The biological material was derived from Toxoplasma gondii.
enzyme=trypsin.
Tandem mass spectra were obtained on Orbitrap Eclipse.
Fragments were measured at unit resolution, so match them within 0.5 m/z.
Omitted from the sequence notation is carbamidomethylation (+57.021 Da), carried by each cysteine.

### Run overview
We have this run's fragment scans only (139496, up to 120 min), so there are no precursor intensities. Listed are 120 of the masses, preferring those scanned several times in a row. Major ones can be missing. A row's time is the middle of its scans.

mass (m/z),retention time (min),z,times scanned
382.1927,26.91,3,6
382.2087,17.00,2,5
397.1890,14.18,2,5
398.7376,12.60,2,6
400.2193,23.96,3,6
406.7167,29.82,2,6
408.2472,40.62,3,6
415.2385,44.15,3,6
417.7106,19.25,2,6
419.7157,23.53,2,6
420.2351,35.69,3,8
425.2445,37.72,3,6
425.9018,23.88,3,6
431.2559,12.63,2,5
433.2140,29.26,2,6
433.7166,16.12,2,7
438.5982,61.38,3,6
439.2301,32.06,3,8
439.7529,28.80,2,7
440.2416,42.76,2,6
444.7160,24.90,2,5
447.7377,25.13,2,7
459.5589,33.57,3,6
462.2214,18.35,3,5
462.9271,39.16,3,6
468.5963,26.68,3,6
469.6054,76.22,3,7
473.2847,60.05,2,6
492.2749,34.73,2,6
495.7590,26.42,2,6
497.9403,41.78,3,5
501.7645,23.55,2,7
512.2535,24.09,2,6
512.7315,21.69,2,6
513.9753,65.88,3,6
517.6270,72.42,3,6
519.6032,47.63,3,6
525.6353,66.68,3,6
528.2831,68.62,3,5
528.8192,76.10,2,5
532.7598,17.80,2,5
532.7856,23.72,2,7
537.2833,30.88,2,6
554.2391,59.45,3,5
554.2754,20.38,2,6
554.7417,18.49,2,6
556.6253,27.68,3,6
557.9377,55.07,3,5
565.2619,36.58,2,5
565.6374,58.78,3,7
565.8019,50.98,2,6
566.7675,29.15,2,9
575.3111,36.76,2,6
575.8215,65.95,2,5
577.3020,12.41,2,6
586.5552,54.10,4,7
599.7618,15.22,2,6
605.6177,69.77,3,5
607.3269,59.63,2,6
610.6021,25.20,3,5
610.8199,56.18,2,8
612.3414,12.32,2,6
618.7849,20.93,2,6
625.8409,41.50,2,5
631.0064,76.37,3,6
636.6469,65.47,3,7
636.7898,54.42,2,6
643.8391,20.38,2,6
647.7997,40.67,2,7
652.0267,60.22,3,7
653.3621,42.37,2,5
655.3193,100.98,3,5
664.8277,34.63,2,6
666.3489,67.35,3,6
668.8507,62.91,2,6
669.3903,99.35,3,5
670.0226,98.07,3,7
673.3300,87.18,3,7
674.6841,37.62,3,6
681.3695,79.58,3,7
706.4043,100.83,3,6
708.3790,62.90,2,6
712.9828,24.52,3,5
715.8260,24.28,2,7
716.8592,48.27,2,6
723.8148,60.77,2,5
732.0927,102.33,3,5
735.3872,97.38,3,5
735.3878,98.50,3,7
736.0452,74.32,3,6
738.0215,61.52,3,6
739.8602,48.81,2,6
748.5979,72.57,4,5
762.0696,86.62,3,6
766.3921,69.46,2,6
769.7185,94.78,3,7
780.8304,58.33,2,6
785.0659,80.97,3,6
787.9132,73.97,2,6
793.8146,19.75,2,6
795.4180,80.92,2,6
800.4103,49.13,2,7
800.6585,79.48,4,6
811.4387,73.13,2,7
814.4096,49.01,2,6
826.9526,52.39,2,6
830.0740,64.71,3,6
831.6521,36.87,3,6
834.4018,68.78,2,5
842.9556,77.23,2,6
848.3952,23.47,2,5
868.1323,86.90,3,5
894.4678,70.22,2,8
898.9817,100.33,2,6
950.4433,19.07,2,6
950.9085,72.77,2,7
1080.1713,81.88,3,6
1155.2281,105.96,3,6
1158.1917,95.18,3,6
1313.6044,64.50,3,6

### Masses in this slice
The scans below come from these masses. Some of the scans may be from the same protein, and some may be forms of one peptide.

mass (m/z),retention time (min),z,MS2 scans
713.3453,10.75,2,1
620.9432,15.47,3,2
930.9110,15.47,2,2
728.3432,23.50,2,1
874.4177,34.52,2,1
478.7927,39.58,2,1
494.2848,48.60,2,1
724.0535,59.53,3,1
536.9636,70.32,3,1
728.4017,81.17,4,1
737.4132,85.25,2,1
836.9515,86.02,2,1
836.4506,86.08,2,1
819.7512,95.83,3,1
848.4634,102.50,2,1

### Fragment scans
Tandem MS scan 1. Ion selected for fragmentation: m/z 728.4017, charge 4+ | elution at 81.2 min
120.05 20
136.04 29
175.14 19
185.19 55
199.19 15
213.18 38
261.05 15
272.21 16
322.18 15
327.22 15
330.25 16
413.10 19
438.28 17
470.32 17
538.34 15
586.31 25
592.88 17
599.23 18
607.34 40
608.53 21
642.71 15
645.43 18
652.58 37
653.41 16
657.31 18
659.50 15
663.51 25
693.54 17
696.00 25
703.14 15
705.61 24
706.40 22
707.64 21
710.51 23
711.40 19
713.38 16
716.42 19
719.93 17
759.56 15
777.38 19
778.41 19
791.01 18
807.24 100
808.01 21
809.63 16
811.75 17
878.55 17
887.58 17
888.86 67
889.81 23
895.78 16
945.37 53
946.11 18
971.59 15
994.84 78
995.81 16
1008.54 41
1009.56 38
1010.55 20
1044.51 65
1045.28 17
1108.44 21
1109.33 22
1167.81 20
Suggested sequence: LVESGPIQVVIYPIVHGNAETVSHVPR [very strong]
Annotation:
120.05 20 ?
136.04 29 Imm-Y
175.14 19 y1
185.19 55 a2
199.19 15 ?
213.18 38 b2
261.05 15 ?
272.21 16 y2
322.18 15 ?
327.22 15 ?
330.25 16 ?
413.10 19 ?
438.28 17 ?
470.32 17 ?
538.34 15 y15 3+
586.31 25 ?
592.88 17 ?
599.23 18 ?
607.34 40 ?
608.53 21 ?
642.71 15 ?
645.43 18 ?
652.58 37 y12 2+
653.41 16 ?
657.31 18 ?
659.50 15 ?
663.51 25 y18 3+
693.54 17 ?
696.00 25 ?
703.14 15 ?
705.61 24 ?
706.40 22 ?
707.64 21 ?
710.51 23 ?
711.40 19 ?
713.38 16 ?
716.42 19 ?
719.93 17 ?
759.56 15 ?
777.38 19 ?
778.41 19 ?
791.01 18 ?
807.24 100 y15 2+ or b8-NH3
808.01 21 ?
809.63 16 ?
811.75 17 ?
878.55 17 ?
887.58 17 ?
888.86 67 y16 2+
889.81 23 ?
895.78 16 ?
945.37 53 y17 2+
946.11 18 ?
971.59 15 ?
994.84 78 y18 2+
995.81 16 ?
1008.54 41 ?
1009.56 38 ?
1010.55 20 ?
1044.51 65 y19 2+
1045.28 17 ?
1108.44 21 ?
1109.33 22 y10
1167.81 20 ?

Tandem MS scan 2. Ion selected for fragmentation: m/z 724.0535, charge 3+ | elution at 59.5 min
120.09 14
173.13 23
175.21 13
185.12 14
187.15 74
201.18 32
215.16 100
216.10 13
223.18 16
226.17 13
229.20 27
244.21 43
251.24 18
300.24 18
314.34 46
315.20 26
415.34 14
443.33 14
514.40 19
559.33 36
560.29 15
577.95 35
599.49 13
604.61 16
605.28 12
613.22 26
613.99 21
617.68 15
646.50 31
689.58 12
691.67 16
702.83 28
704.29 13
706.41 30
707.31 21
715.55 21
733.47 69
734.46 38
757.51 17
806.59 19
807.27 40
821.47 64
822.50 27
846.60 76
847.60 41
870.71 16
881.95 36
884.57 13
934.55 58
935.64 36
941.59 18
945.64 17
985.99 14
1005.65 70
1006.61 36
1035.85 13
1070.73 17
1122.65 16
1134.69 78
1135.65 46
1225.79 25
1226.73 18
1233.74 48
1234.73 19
Suggested sequence: SLLGTTHVSSGNAVISSPISSR [strong]
Annotation:
120.09 14 ?
173.13 23 a2
175.21 13 y1
185.12 14 ?
187.15 74 ?
201.18 32 b2
215.16 100 ?
216.10 13 ?
223.18 16 ?
226.17 13 ?
229.20 27 ?
244.21 43 ?
251.24 18 ?
300.24 18 ?
314.34 46 b3
315.20 26 ?
415.34 14 ?
443.33 14 ?
514.40 19 ?
559.33 36 y5
560.29 15 y5 isotope
577.95 35 b12 2+
599.49 13 ?
604.61 16 b13-H2O 2+
605.28 12 ?
613.22 26 ?
613.99 21 ?
617.68 15 ?
646.50 31 y6
689.58 12 ?
691.67 16 ?
702.83 28 ?
704.29 13 ?
706.41 30 ?
707.31 21 ?
715.55 21 y7-H2O
733.47 69 y7
734.46 38 y7 isotope
757.51 17 ?
806.59 19 b17 2+
807.27 40 ?
821.47 64 ?
822.50 27 ?
846.60 76 y8
847.60 41 y8 isotope
870.71 16 ?
881.95 36 ?
884.57 13 ?
934.55 58 ?
935.64 36 ?
941.59 18 ?
945.64 17 y9
985.99 14 y20 2+
1005.65 70 ?
1006.61 36 ?
1035.85 13 ?
1070.73 17 ?
1122.65 16 ?
1134.69 78 ?
1135.65 46 ?
1225.79 25 b13
1226.73 18 b13 isotope
1233.74 48 ?
1234.73 19 ?

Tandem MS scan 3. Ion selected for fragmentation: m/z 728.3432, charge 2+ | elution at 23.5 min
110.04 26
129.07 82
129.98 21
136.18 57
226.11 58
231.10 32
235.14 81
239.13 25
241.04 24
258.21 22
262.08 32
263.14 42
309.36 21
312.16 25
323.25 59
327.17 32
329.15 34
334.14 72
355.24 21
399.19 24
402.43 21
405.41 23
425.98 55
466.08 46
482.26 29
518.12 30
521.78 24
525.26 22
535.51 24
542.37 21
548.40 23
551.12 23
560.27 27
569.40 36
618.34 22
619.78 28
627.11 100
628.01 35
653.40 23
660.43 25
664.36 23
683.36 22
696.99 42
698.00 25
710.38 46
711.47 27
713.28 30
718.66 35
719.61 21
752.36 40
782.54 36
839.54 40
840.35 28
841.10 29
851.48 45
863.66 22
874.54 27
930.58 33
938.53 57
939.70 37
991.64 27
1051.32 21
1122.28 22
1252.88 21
Suggested sequence: YVAAINNDEATM(+15.99)K [very strong]
Annotation:
110.04 26 ?
129.07 82 y1-H2O
129.98 21 ?
136.18 57 ?
226.11 58 ?
231.10 32 ?
235.14 81 a2
239.13 25 ?
241.04 24 ?
258.21 22 ?
262.08 32 ?
263.14 42 b2
309.36 21 ?
312.16 25 ?
323.25 59 ?
327.17 32 ?
329.15 34 ?
334.14 72 b3
355.24 21 ?
399.19 24 ?
402.43 21 ?
405.41 23 b4
425.98 55 ?
466.08 46 y4
482.26 29 ?
518.12 30 b5
521.78 24 ?
525.26 22 ?
535.51 24 ?
542.37 21 ?
548.40 23 ?
551.12 23 ?
560.27 27 ?
569.40 36 ?
618.34 22 ?
619.78 28 ?
627.11 100 ?
628.01 35 ?
653.40 23 ?
660.43 25 ?
664.36 23 ?
683.36 22 ?
696.99 42 ?
698.00 25 ?
710.38 46 y6
711.47 27 y6 isotope
713.28 30 ?
718.66 35 ?
719.61 21 ?
752.36 40 ?
782.54 36 ?
839.54 40 ?
840.35 28 ?
841.10 29 ?
851.48 45 ?
863.66 22 ?
874.54 27 ?
930.58 33 ?
938.53 57 y8
939.70 37 y8 isotope
991.64 27 ?
1051.32 21 y9
1122.28 22 y10
1252.88 21 ?

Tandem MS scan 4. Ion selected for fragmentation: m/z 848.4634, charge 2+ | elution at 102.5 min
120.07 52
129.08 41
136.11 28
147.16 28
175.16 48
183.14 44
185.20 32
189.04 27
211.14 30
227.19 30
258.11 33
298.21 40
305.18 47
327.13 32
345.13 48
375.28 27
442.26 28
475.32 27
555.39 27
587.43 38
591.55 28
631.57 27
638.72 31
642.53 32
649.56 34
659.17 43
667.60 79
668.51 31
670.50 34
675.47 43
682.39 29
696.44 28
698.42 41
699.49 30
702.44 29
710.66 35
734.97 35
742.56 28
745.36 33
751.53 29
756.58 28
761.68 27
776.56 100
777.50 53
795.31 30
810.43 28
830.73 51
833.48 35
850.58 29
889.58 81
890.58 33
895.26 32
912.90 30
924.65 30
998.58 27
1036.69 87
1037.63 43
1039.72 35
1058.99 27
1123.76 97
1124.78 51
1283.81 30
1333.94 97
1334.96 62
Suggested sequence: TSSSPLSFLTSLAVASK [very strong]
Annotation:
120.07 52 Imm-F
129.08 41 y1-H2O
136.11 28 ?
147.16 28 y1
175.16 48 ?
183.14 44 ?
185.20 32 ?
189.04 27 b2
211.14 30 ?
227.19 30 ?
258.11 33 b3-H2O
298.21 40 ?
305.18 47 y3
327.13 32 ?
345.13 48 b4-H2O
375.28 27 ?
442.26 28 b5-H2O
475.32 27 y5
555.39 27 b6-H2O
587.43 38 ?
591.55 28 ?
631.57 27 ?
638.72 31 ?
642.53 32 ?
649.56 34 ?
659.17 43 ?
667.60 79 y13 2+
668.51 31 ?
670.50 34 ?
675.47 43 y7
682.39 29 ?
696.44 28 ?
698.42 41 ?
699.49 30 ?
702.44 29 ?
710.66 35 ?
734.97 35 ?
742.56 28 ?
745.36 33 ?
751.53 29 ?
756.58 28 ?
761.68 27 ?
776.56 100 y8
777.50 53 y8 isotope
795.31 30 ?
810.43 28 ?
830.73 51 ?
833.48 35 ?
850.58 29 ?
889.58 81 y9
890.58 33 y9 isotope
895.26 32 ?
912.90 30 ?
924.65 30 ?
998.58 27 ?
1036.69 87 y10
1037.63 43 y10 isotope
1039.72 35 ?
1058.99 27 ?
1123.76 97 y11
1124.78 51 y11 isotope
1283.81 30 ?
1333.94 97 y13
1334.96 62 y13 isotope

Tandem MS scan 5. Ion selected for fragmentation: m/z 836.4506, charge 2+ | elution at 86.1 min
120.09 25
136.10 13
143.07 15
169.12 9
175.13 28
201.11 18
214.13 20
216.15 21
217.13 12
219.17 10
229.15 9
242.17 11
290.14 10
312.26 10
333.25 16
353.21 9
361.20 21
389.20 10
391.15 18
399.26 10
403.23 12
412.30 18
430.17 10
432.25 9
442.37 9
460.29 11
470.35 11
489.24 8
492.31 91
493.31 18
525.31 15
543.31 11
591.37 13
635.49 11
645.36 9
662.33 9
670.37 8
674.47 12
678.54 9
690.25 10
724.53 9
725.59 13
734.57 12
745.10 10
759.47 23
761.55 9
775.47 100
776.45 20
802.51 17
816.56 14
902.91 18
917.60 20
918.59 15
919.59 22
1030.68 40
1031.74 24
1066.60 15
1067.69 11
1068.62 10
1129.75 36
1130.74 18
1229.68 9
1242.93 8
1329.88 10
Suggested sequence: DLNSLVIDQGTILDR [very strong]
Annotation:
120.09 25 ?
136.10 13 ?
143.07 15 ?
169.12 9 ?
175.13 28 y1
201.11 18 ?
214.13 20 ?
216.15 21 ?
217.13 12 ?
219.17 10 ?
229.15 9 b2
242.17 11 ?
290.14 10 y2
312.26 10 ?
333.25 16 ?
353.21 9 ?
361.20 21 ?
389.20 10 ?
391.15 18 ?
399.26 10 ?
403.23 12 y3
412.30 18 b4-H2O
430.17 10 b4
432.25 9 ?
442.37 9 ?
460.29 11 ?
470.35 11 ?
489.24 8 ?
492.31 91 ?
493.31 18 ?
525.31 15 b5-H2O
543.31 11 b5
591.37 13 ?
635.49 11 ?
645.36 9 ?
662.33 9 ?
670.37 8 ?
674.47 12 y6
678.54 9 ?
690.25 10 ?
724.53 9 ?
725.59 13 ?
734.57 12 ?
745.10 10 ?
759.47 23 ?
761.55 9 ?
775.47 100 ?
776.45 20 ?
802.51 17 y7
816.56 14 ?
902.91 18 ?
917.60 20 y8
918.59 15 y8 isotope
919.59 22 ?
1030.68 40 y9
1031.74 24 y9 isotope
1066.60 15 ?
1067.69 11 ?
1068.62 10 ?
1129.75 36 y10
1130.74 18 y10 isotope
1229.68 9 ?
1242.93 8 y11
1329.88 10 y12

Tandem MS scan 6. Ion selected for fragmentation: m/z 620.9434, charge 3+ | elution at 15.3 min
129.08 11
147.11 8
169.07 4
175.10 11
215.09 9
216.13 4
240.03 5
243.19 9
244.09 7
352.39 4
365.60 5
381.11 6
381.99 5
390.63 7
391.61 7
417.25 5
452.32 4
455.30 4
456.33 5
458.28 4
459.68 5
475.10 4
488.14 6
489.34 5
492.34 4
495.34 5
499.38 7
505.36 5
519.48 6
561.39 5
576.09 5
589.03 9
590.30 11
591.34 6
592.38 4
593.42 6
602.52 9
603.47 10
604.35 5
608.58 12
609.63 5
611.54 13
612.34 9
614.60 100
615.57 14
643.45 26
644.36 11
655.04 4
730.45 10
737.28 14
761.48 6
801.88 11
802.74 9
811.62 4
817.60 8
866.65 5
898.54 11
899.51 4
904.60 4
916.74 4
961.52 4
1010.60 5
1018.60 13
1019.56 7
Suggested sequence: GM(+15.99)QQEGPVGGSSSPEQGGR [very strong]
Annotation:
129.08 11 ?
147.11 8 ?
169.07 4 ?
175.10 11 y1
215.09 9 ?
216.13 4 ?
240.03 5 ?
243.19 9 ?
244.09 7 ?
352.39 4 ?
365.60 5 ?
381.11 6 ?
381.99 5 ?
390.63 7 ?
391.61 7 ?
417.25 5 y4
452.32 4 ?
455.30 4 ?
456.33 5 ?
458.28 4 ?
459.68 5 ?
475.10 4 ?
488.14 6 ?
489.34 5 ?
492.34 4 ?
495.34 5 ?
499.38 7 ?
505.36 5 ?
519.48 6 ?
561.39 5 ?
576.09 5 ?
589.03 9 ?
590.30 11 b5
591.34 6 ?
592.38 4 ?
593.42 6 ?
602.52 9 ?
603.47 10 ?
604.35 5 ?
608.58 12 ?
609.63 5 ?
611.54 13 ?
612.34 9 ?
614.60 100 p-H2O 3+
615.57 14 ?
643.45 26 y6
644.36 11 y6 isotope
655.04 4 ?
730.45 10 y7
737.28 14 ?
761.48 6 ?
801.88 11 ?
802.74 9 ?
811.62 4 ?
817.60 8 y8
866.65 5 ?
898.54 11 ?
899.51 4 ?
904.60 4 y9
916.74 4 ?
961.52 4 y10
1010.60 5 ?
1018.60 13 y11
1019.56 7 y11 isotope

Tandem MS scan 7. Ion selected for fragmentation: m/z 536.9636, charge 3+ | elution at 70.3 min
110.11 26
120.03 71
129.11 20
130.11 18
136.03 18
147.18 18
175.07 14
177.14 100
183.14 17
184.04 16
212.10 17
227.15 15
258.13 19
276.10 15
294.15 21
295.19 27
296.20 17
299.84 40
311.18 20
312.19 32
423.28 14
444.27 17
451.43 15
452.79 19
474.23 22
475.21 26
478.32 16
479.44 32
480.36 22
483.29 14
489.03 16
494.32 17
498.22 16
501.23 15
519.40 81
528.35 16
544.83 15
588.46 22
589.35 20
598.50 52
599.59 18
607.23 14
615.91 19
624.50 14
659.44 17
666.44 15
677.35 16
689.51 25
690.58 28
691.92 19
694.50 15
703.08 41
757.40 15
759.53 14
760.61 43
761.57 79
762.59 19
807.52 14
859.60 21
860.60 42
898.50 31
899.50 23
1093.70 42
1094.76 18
Suggested sequence: GFSSHPLGDLPILQK [very strong]
Annotation:
110.11 26 Imm-H
120.03 71 Imm-F
129.11 20 ?
130.11 18 ?
136.03 18 ?
147.18 18 y1
175.07 14 ?
177.14 100 a2
183.14 17 ?
184.04 16 ?
212.10 17 ?
227.15 15 ?
258.13 19 ?
276.10 15 ?
294.15 21 ?
295.19 27 ?
296.20 17 ?
299.84 40 y5 2+
311.18 20 ?
312.19 32 ?
423.28 14 ?
444.27 17 ?
451.43 15 ?
452.79 19 ?
474.23 22 ?
475.21 26 ?
478.32 16 ?
479.44 32 ?
480.36 22 ?
483.29 14 ?
489.03 16 ?
494.32 17 ?
498.22 16 ?
501.23 15 y4
519.40 81 ?
528.35 16 ?
544.83 15 ?
588.46 22 ?
589.35 20 ?
598.50 52 y5
599.59 18 y5 isotope
607.23 14 ?
615.91 19 y11 2+
624.50 14 ?
659.44 17 ?
666.44 15 ?
677.35 16 ?
689.51 25 ?
690.58 28 ?
691.92 19 ?
694.50 15 ?
703.08 41 y13 2+
757.40 15 ?
759.53 14 ?
760.61 43 ?
761.57 79 ?
762.59 19 ?
807.52 14 ?
859.60 21 ?
860.60 42 ?
898.50 31 b9
899.50 23 ?
1093.70 42 y10
1094.76 18 y10 isotope

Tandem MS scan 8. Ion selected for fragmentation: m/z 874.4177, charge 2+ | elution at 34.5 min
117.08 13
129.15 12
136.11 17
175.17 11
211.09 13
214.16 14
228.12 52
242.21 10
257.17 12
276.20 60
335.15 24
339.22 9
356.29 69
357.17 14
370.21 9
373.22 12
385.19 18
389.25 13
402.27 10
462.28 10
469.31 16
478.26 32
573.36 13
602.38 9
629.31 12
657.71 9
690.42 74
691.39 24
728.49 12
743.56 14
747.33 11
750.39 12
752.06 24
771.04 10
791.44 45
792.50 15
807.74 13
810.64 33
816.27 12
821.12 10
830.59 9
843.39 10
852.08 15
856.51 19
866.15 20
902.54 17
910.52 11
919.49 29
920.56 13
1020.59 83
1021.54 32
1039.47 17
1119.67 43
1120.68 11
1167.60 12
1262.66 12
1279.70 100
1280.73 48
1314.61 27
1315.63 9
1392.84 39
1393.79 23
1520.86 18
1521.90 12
Suggested sequence: VQQICVTQTPDSDTR [very strong]
Annotation:
117.08 13 ?
129.15 12 ?
136.11 17 ?
175.17 11 y1
211.09 13 ?
214.16 14 ?
228.12 52 b2
242.21 10 ?
257.17 12 ?
276.20 60 y2
335.15 24 ?
339.22 9 b3-NH3
356.29 69 b3
357.17 14 b3 isotope
370.21 9 ?
373.22 12 y3-H2O
385.19 18 ?
389.25 13 ?
402.27 10 ?
462.28 10 ?
469.31 16 b4
478.26 32 y4
573.36 13 ?
602.38 9 ?
629.31 12 b5
657.71 9 ?
690.42 74 y6
691.39 24 y6 isotope
728.49 12 b6
743.56 14 ?
747.33 11 ?
750.39 12 ?
752.06 24 y13-H2O 2+
771.04 10 ?
791.44 45 y7
792.50 15 y7 isotope
807.74 13 ?
810.64 33 ?
816.27 12 ?
821.12 10 ?
830.59 9 ?
843.39 10 ?
852.08 15 ?
856.51 19 ?
866.15 20 ?
902.54 17 ?
910.52 11 ?
919.49 29 y8
920.56 13 y8 isotope
1020.59 83 y9
1021.54 32 y9 isotope
1039.47 17 ?
1119.67 43 y10
1120.68 11 y10 isotope
1167.60 12 ?
1262.66 12 y11-NH3
1279.70 100 y11
1280.73 48 y11 isotope
1314.61 27 ?
1315.63 9 ?
1392.84 39 y12
1393.79 23 y12 isotope
1520.86 18 y13
1521.90 12 y13 isotope

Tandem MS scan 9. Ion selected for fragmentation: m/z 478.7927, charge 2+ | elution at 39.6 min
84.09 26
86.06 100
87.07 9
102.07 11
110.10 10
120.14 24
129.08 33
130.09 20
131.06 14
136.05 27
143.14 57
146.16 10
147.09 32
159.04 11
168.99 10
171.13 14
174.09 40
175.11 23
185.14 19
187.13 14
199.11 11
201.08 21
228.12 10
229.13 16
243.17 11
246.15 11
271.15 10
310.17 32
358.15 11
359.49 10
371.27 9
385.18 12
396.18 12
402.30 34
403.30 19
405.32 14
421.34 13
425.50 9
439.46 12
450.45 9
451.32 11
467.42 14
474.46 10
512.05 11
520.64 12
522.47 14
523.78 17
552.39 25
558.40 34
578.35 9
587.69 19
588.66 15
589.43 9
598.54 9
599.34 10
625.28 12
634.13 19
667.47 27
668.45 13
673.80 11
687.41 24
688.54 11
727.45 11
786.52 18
Suggested sequence: GIVEGVGVVK [very strong]
Annotation:
84.09 26 ?
86.06 100 Imm-L/I
87.07 9 ?
102.07 11 ?
110.10 10 ?
120.14 24 ?
129.08 33 y1-H2O
130.09 20 ?
131.06 14 ?
136.05 27 ?
143.14 57 a2
146.16 10 ?
147.09 32 y1
159.04 11 ?
168.99 10 ?
171.13 14 b2
174.09 40 ?
175.11 23 ?
185.14 19 ?
187.13 14 ?
199.11 11 ?
201.08 21 ?
228.12 10 ?
229.13 16 ?
243.17 11 ?
246.15 11 y2
271.15 10 ?
310.17 32 ?
358.15 11 ?
359.49 10 ?
371.27 9 a4
385.18 12 ?
396.18 12 ?
402.30 34 y4
403.30 19 ?
405.32 14 ?
421.34 13 ?
425.50 9 ?
439.46 12 ?
450.45 9 y9 2+
451.32 11 ?
467.42 14 ?
474.46 10 ?
512.05 11 ?
520.64 12 ?
522.47 14 ?
523.78 17 ?
552.39 25 ?
558.40 34 y6
578.35 9 ?
587.69 19 ?
588.66 15 ?
589.43 9 ?
598.54 9 ?
599.34 10 ?
625.28 12 ?
634.13 19 ?
667.47 27 ?
668.45 13 ?
673.80 11 ?
687.41 24 y7
688.54 11 y7 isotope
727.45 11 ?
786.52 18 y8

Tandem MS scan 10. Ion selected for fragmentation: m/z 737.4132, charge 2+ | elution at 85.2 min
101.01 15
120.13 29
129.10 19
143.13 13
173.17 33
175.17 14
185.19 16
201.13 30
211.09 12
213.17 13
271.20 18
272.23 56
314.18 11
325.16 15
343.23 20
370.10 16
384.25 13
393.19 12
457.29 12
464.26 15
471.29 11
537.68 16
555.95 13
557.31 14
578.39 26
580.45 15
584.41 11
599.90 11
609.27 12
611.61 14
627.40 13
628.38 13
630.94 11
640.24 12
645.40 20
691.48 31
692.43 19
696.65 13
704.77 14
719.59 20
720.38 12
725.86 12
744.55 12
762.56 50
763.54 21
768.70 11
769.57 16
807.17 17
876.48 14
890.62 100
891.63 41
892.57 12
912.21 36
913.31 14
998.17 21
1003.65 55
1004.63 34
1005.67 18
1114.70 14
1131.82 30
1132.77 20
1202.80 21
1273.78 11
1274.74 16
Suggested sequence: SIAAQLQALNAAFR [very strong]
Annotation:
101.01 15 ?
120.13 29 Imm-F
129.10 19 ?
143.13 13 ?
173.17 33 a2
175.17 14 y1
185.19 16 ?
201.13 30 b2
211.09 12 ?
213.17 13 ?
271.20 18 ?
272.23 56 b3
314.18 11 ?
325.16 15 ?
343.23 20 b4
370.10 16 ?
384.25 13 ?
393.19 12 y3
457.29 12 ?
464.26 15 y4
471.29 11 b5
537.68 16 ?
555.95 13 ?
557.31 14 ?
578.39 26 y5
580.45 15 ?
584.41 11 b6
599.90 11 ?
609.27 12 ?
611.61 14 ?
627.40 13 ?
628.38 13 ?
630.94 11 ?
640.24 12 ?
645.40 20 ?
691.48 31 y6
692.43 19 ?
696.65 13 ?
704.77 14 ?
719.59 20 ?
720.38 12 ?
725.86 12 ?
744.55 12 ?
762.56 50 y7
763.54 21 y7 isotope
768.70 11 ?
769.57 16 ?
807.17 17 ?
876.48 14 ?
890.62 100 y8
891.63 41 y8 isotope
892.57 12 ?
912.21 36 ?
913.31 14 ?
998.17 21 ?
1003.65 55 y9
1004.63 34 y9 isotope
1005.67 18 ?
1114.70 14 y10-NH3
1131.82 30 y10
1132.77 20 y10 isotope
1202.80 21 y11
1273.78 11 y12
1274.74 16 ?

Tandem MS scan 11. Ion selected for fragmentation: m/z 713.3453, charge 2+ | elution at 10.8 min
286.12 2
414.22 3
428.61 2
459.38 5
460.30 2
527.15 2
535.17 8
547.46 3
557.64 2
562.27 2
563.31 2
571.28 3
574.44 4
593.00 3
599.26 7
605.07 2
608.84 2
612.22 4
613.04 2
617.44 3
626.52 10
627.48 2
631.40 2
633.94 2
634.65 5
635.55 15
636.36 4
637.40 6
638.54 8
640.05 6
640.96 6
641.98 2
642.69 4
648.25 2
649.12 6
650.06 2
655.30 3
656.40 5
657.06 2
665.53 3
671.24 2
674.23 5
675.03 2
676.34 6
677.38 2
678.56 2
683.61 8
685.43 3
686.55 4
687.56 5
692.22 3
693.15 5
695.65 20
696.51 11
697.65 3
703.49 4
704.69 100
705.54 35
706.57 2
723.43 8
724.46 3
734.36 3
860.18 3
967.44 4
Suggested sequence: ERQPPDEDRQR [very strong]
Annotation:
286.12 2 ?
414.22 3 b3
428.61 2 ?
459.38 5 y3
460.30 2 y3 isotope
527.15 2 ?
535.17 8 ?
547.46 3 ?
557.64 2 ?
562.27 2 ?
563.31 2 ?
571.28 3 ?
574.44 4 y4
593.00 3 ?
599.26 7 ?
605.07 2 ?
608.84 2 ?
612.22 4 ?
613.04 2 ?
617.44 3 ?
626.52 10 b10 2+
627.48 2 ?
631.40 2 ?
633.94 2 ?
634.65 5 ?
635.55 15 ?
636.36 4 ?
637.40 6 ?
638.54 8 ?
640.05 6 ?
640.96 6 ?
641.98 2 ?
642.69 4 ?
648.25 2 ?
649.12 6 ?
650.06 2 ?
655.30 3 ?
656.40 5 ?
657.06 2 ?
665.53 3 ?
671.24 2 ?
674.23 5 ?
675.03 2 ?
676.34 6 ?
677.38 2 ?
678.56 2 ?
683.61 8 ?
685.43 3 y5-H2O
686.55 4 ?
687.56 5 ?
692.22 3 ?
693.15 5 ?
695.65 20 ?
696.51 11 ?
697.65 3 ?
703.49 4 y5
704.69 100 p-H2O 2+
705.54 35 ?
706.57 2 ?
723.43 8 b6
724.46 3 b6 isotope
734.36 3 ?
860.18 3 ?
967.44 4 b8

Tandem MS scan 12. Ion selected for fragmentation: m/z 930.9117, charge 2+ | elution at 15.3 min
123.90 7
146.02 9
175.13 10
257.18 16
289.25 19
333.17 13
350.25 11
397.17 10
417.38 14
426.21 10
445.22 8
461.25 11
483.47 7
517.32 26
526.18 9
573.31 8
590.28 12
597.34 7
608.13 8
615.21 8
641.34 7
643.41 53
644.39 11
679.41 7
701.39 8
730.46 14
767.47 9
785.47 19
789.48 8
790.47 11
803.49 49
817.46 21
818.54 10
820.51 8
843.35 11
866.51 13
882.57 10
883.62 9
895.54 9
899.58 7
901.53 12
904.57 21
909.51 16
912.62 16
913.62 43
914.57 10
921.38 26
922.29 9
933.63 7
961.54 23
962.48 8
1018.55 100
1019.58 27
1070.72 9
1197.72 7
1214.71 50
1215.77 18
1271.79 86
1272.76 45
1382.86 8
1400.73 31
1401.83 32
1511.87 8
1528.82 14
Same neutral mass as scan 6, in a different charge state and at about the same time. Shared peaks include that scan's y1, y4, y6, y7, y8, y9, y10 and y11.
Suggested sequence: GM(+15.99)QQEGPVGGSSSPEQGGR [very strong]
Annotation:
123.90 7 ?
146.02 9 ?
175.13 10 y1
257.18 16 ?
289.25 19 y3
333.17 13 b3
350.25 11 ?
397.17 10 ?
417.38 14 y4
426.21 10 ?
445.22 8 ?
461.25 11 b4
483.47 7 ?
517.32 26 ?
526.18 9 ?
573.31 8 b5-NH3
590.28 12 b5
597.34 7 ?
608.13 8 y13 2+
615.21 8 ?
641.34 7 ?
643.41 53 y6
644.39 11 y6 isotope
679.41 7 ?
701.39 8 ?
730.46 14 y7
767.47 9 ?
785.47 19 ?
789.48 8 ?
790.47 11 ?
803.49 49 ?
817.46 21 y8
818.54 10 y8 isotope
820.51 8 ?
843.35 11 b8
866.51 13 ?
882.57 10 b9-H2O
883.62 9 ?
895.54 9 ?
899.58 7 ?
901.53 12 ?
904.57 21 y9
909.51 16 ?
912.62 16 ?
913.62 43 ?
914.57 10 ?
921.38 26 ?
922.29 9 ?
933.63 7 ?
961.54 23 y10
962.48 8 y10 isotope
1018.55 100 y11
1019.58 27 y11 isotope
1070.72 9 ?
1197.72 7 y13-NH3
1214.71 50 y13
1215.77 18 y13 isotope
1271.79 86 y14
1272.76 45 y14 isotope
1382.86 8 y15-H2O
1400.73 31 y15
1401.83 32 y15 isotope
1511.87 8 ?
1528.82 14 y16

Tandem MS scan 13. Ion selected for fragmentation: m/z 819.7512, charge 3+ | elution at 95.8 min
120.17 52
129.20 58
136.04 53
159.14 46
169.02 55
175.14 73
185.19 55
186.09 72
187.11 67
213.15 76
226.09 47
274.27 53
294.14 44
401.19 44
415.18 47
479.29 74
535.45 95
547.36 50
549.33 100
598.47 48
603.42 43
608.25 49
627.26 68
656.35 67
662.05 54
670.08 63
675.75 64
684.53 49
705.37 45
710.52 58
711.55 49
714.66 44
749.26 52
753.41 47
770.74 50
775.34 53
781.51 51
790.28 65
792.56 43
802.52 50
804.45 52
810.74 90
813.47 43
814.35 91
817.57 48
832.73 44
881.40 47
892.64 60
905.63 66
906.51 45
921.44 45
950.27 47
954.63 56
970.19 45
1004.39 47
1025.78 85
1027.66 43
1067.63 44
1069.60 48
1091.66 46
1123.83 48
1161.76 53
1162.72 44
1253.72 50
Suggested sequence: LAPANGMPTGENVISVAELINAM(+15.99)K picked at isotope +1 [very weak] or ALVSVGEHAGVAASLSGTASAGETTGR picked at isotope +1 [very weak]
More than one peptide fits the precursor and some of the fragments.
Annotation, taking the likeliest candidate:
120.17 52 ?
129.20 58 y1-H2O
136.04 53 ?
159.14 46 ?
169.02 55 ?
175.14 73 ?
185.19 55 b2
186.09 72 ?
187.11 67 ?
213.15 76 ?
226.09 47 ?
274.27 53 ?
294.14 44 y2
401.19 44 ?
415.18 47 ?
479.29 74 y4
535.45 95 ?
547.36 50 ?
549.33 100 ?
598.47 48 ?
603.42 43 ?
608.25 49 ?
627.26 68 ?
656.35 67 ?
662.05 54 ?
670.08 63 ?
675.75 64 ?
684.53 49 ?
705.37 45 y6
710.52 58 ?
711.55 49 ?
714.66 44 ?
749.26 52 ?
753.41 47 ?
770.74 50 ?
775.34 53 ?
781.51 51 ?
790.28 65 ?
792.56 43 ?
802.52 50 y15 2+
804.45 52 ?
810.74 90 ?
813.47 43 p-H2O 3+
814.35 91 ?
817.57 48 ?
832.73 44 ?
881.40 47 ?
892.64 60 ?
905.63 66 y8
906.51 45 y8 isotope
921.44 45 ?
950.27 47 ?
954.63 56 ?
970.19 45 ?
1004.39 47 y9
1025.78 85 ?
1027.66 43 ?
1067.63 44 ?
1069.60 48 ?
1091.66 46 y10
1123.83 48 ?
1161.76 53 ?
1162.72 44 ?
1253.72 50 ?

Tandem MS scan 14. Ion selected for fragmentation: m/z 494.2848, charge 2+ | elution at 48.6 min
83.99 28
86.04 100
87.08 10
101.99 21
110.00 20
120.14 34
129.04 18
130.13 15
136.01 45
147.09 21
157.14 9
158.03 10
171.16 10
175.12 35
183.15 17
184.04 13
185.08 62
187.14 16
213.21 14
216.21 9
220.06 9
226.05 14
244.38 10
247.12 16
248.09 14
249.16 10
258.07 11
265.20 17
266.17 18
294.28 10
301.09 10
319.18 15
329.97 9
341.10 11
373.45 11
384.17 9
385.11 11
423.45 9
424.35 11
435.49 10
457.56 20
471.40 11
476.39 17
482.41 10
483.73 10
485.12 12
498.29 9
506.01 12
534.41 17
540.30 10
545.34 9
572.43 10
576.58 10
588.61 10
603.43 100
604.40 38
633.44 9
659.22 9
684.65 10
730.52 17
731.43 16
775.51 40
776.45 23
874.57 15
Suggested sequence: IVGDPAFIR [very strong]
Annotation:
83.99 28 ?
86.04 100 ?
87.08 10 ?
101.99 21 ?
110.00 20 ?
120.14 34 Imm-F
129.04 18 ?
130.13 15 ?
136.01 45 ?
147.09 21 ?
157.14 9 y1-H2O
158.03 10 ?
171.16 10 ?
175.12 35 y1
183.15 17 ?
184.04 13 ?
185.08 62 a2
187.14 16 ?
213.21 14 b2
216.21 9 ?
220.06 9 ?
226.05 14 ?
244.38 10 ?
247.12 16 ?
248.09 14 ?
249.16 10 ?
258.07 11 ?
265.20 17 ?
266.17 18 ?
294.28 10 ?
301.09 10 ?
319.18 15 ?
329.97 9 ?
341.10 11 ?
373.45 11 ?
384.17 9 ?
385.11 11 b4
423.45 9 ?
424.35 11 ?
435.49 10 y3
457.56 20 ?
471.40 11 ?
476.39 17 ?
482.41 10 b5
483.73 10 ?
485.12 12 ?
498.29 9 ?
506.01 12 ?
534.41 17 ?
540.30 10 ?
545.34 9 ?
572.43 10 ?
576.58 10 ?
588.61 10 ?
603.43 100 y5
604.40 38 y5 isotope
633.44 9 ?
659.22 9 ?
684.65 10 ?
730.52 17 ?
731.43 16 ?
775.51 40 y7
776.45 23 y7 isotope
874.57 15 y8

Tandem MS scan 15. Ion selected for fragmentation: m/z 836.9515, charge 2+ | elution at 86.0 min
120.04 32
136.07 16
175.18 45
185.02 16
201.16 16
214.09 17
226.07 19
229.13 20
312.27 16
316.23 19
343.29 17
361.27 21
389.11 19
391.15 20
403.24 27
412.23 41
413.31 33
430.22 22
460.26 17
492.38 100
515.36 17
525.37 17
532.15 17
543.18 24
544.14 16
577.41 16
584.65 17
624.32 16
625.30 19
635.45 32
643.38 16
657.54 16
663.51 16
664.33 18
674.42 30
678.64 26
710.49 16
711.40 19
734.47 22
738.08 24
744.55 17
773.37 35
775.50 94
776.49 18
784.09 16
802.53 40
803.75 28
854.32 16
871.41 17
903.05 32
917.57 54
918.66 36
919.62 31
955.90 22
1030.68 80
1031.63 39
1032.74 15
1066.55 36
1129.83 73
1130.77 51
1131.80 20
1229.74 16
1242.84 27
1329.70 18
Suggested sequence: DLNSLVIDQGTILDR picked at isotope +1 [very strong]
Annotation:
120.04 32 ?
136.07 16 ?
175.18 45 y1
185.02 16 ?
201.16 16 a2
214.09 17 ?
226.07 19 ?
229.13 20 b2
312.27 16 ?
316.23 19 ?
343.29 17 b3
361.27 21 ?
389.11 19 ?
391.15 20 ?
403.24 27 y3
412.23 41 b4-H2O
413.31 33 ?
430.22 22 b4
460.26 17 ?
492.38 100 ?
515.36 17 a5
525.37 17 b5-H2O
532.15 17 ?
543.18 24 ?
544.14 16 ?
577.41 16 ?
584.65 17 ?
624.32 16 b6-H2O
625.30 19 b6-NH3
635.45 32 ?
643.38 16 ?
657.54 16 ?
663.51 16 ?
664.33 18 ?
674.42 30 y6
678.64 26 ?
710.49 16 ?
711.40 19 ?
734.47 22 ?
738.08 24 ?
744.55 17 ?
773.37 35 ?
775.50 94 ?
776.49 18 ?
784.09 16 ?
802.53 40 y7
803.75 28 ?
854.32 16 ?
871.41 17 ?
903.05 32 ?
917.57 54 y8
918.66 36 y8 isotope
919.62 31 ?
955.90 22 ?
1030.68 80 y9
1031.63 39 y9 isotope
1032.74 15 ?
1066.55 36 ?
1129.83 73 y10
1130.77 51 y10 isotope
1131.80 20 ?
1229.74 16 ?
1242.84 27 y11
1329.70 18 y12

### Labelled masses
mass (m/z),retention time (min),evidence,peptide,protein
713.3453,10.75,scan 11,ERQPPDEDRQR,Transmembrane protein (A0A7J6KA14)
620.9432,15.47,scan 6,GM(+15.99)QQEGPVGGSSSPEQGGR,Transmembrane protein (A0A7J6KA14)
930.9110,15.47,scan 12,GM(+15.99)QQEGPVGGSSSPEQGGR,Transmembrane protein (A0A7J6KA14)
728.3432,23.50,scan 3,YVAAINNDEATM(+15.99)K,Phosphodiesterase (A0A125YZR8)
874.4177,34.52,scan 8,VQQICVTQTPDSDTR,SNARE domain-containing protein (A0A125YUN6)
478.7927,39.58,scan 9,GIVEGVGVVK,Phosphodiesterase (A0A125YZR8)
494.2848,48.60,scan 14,IVGDPAFIR,Uncharacterized protein (S8GDQ1)
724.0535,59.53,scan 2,SLLGTTHVSSGNAVISSPISSR,SNARE domain-containing protein (A0A125YUN6)
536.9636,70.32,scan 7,GFSSHPLGDLPILQK,Uncharacterized protein (S8GDQ1)
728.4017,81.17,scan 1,LVESGPIQVVIYPIVHGNAETVSHVPR,Uncharacterized protein (S8GDQ1)
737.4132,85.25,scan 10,SIAAQLQALNAAFR,SNARE domain-containing protein (A0A125YUN6)
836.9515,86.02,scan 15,DLNSLVIDQGTILDR picked at isotope +1,SNARE domain-containing protein (A0A125YUN6)
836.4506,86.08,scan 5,DLNSLVIDQGTILDR,SNARE domain-containing protein (A0A125YUN6)
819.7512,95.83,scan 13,LAPANGMPTGENVISVAELINAM(+15.99)K picked at isotope +1 (only a guess),-
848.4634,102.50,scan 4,TSSSPLSFLTSLAVASK,Phosphodiesterase (A0A125YZR8)

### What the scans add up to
- Scans 1, 7 and 14: 3 peptides of Uncharacterized protein (TGME49_214310, S8GDQ1). These scans cover residues 260-286, 507-515 and 592-606 of its 687 residues.
- Scans 2, 5, 8, 10 and 15: 4 peptides of SNARE domain-containing protein (TGME49_247930, A0A125YUN6). These scans cover residues 31-52, 146-160, 172-185 and 255-269 of its 323 residues.
- Scans 3, 4 and 9: 3 peptides of Phosphodiesterase (TGME49_280410, A0A125YZR8). These scans cover residues 126-142, 267-276 and 374-386 of its 1085 residues.
- Scans 6, 11 and 12: 2 peptides of Transmembrane protein (TGRH88_023560, A0A7J6KA14). These scans cover residues 114-124 and 340-358 of its 526 residues.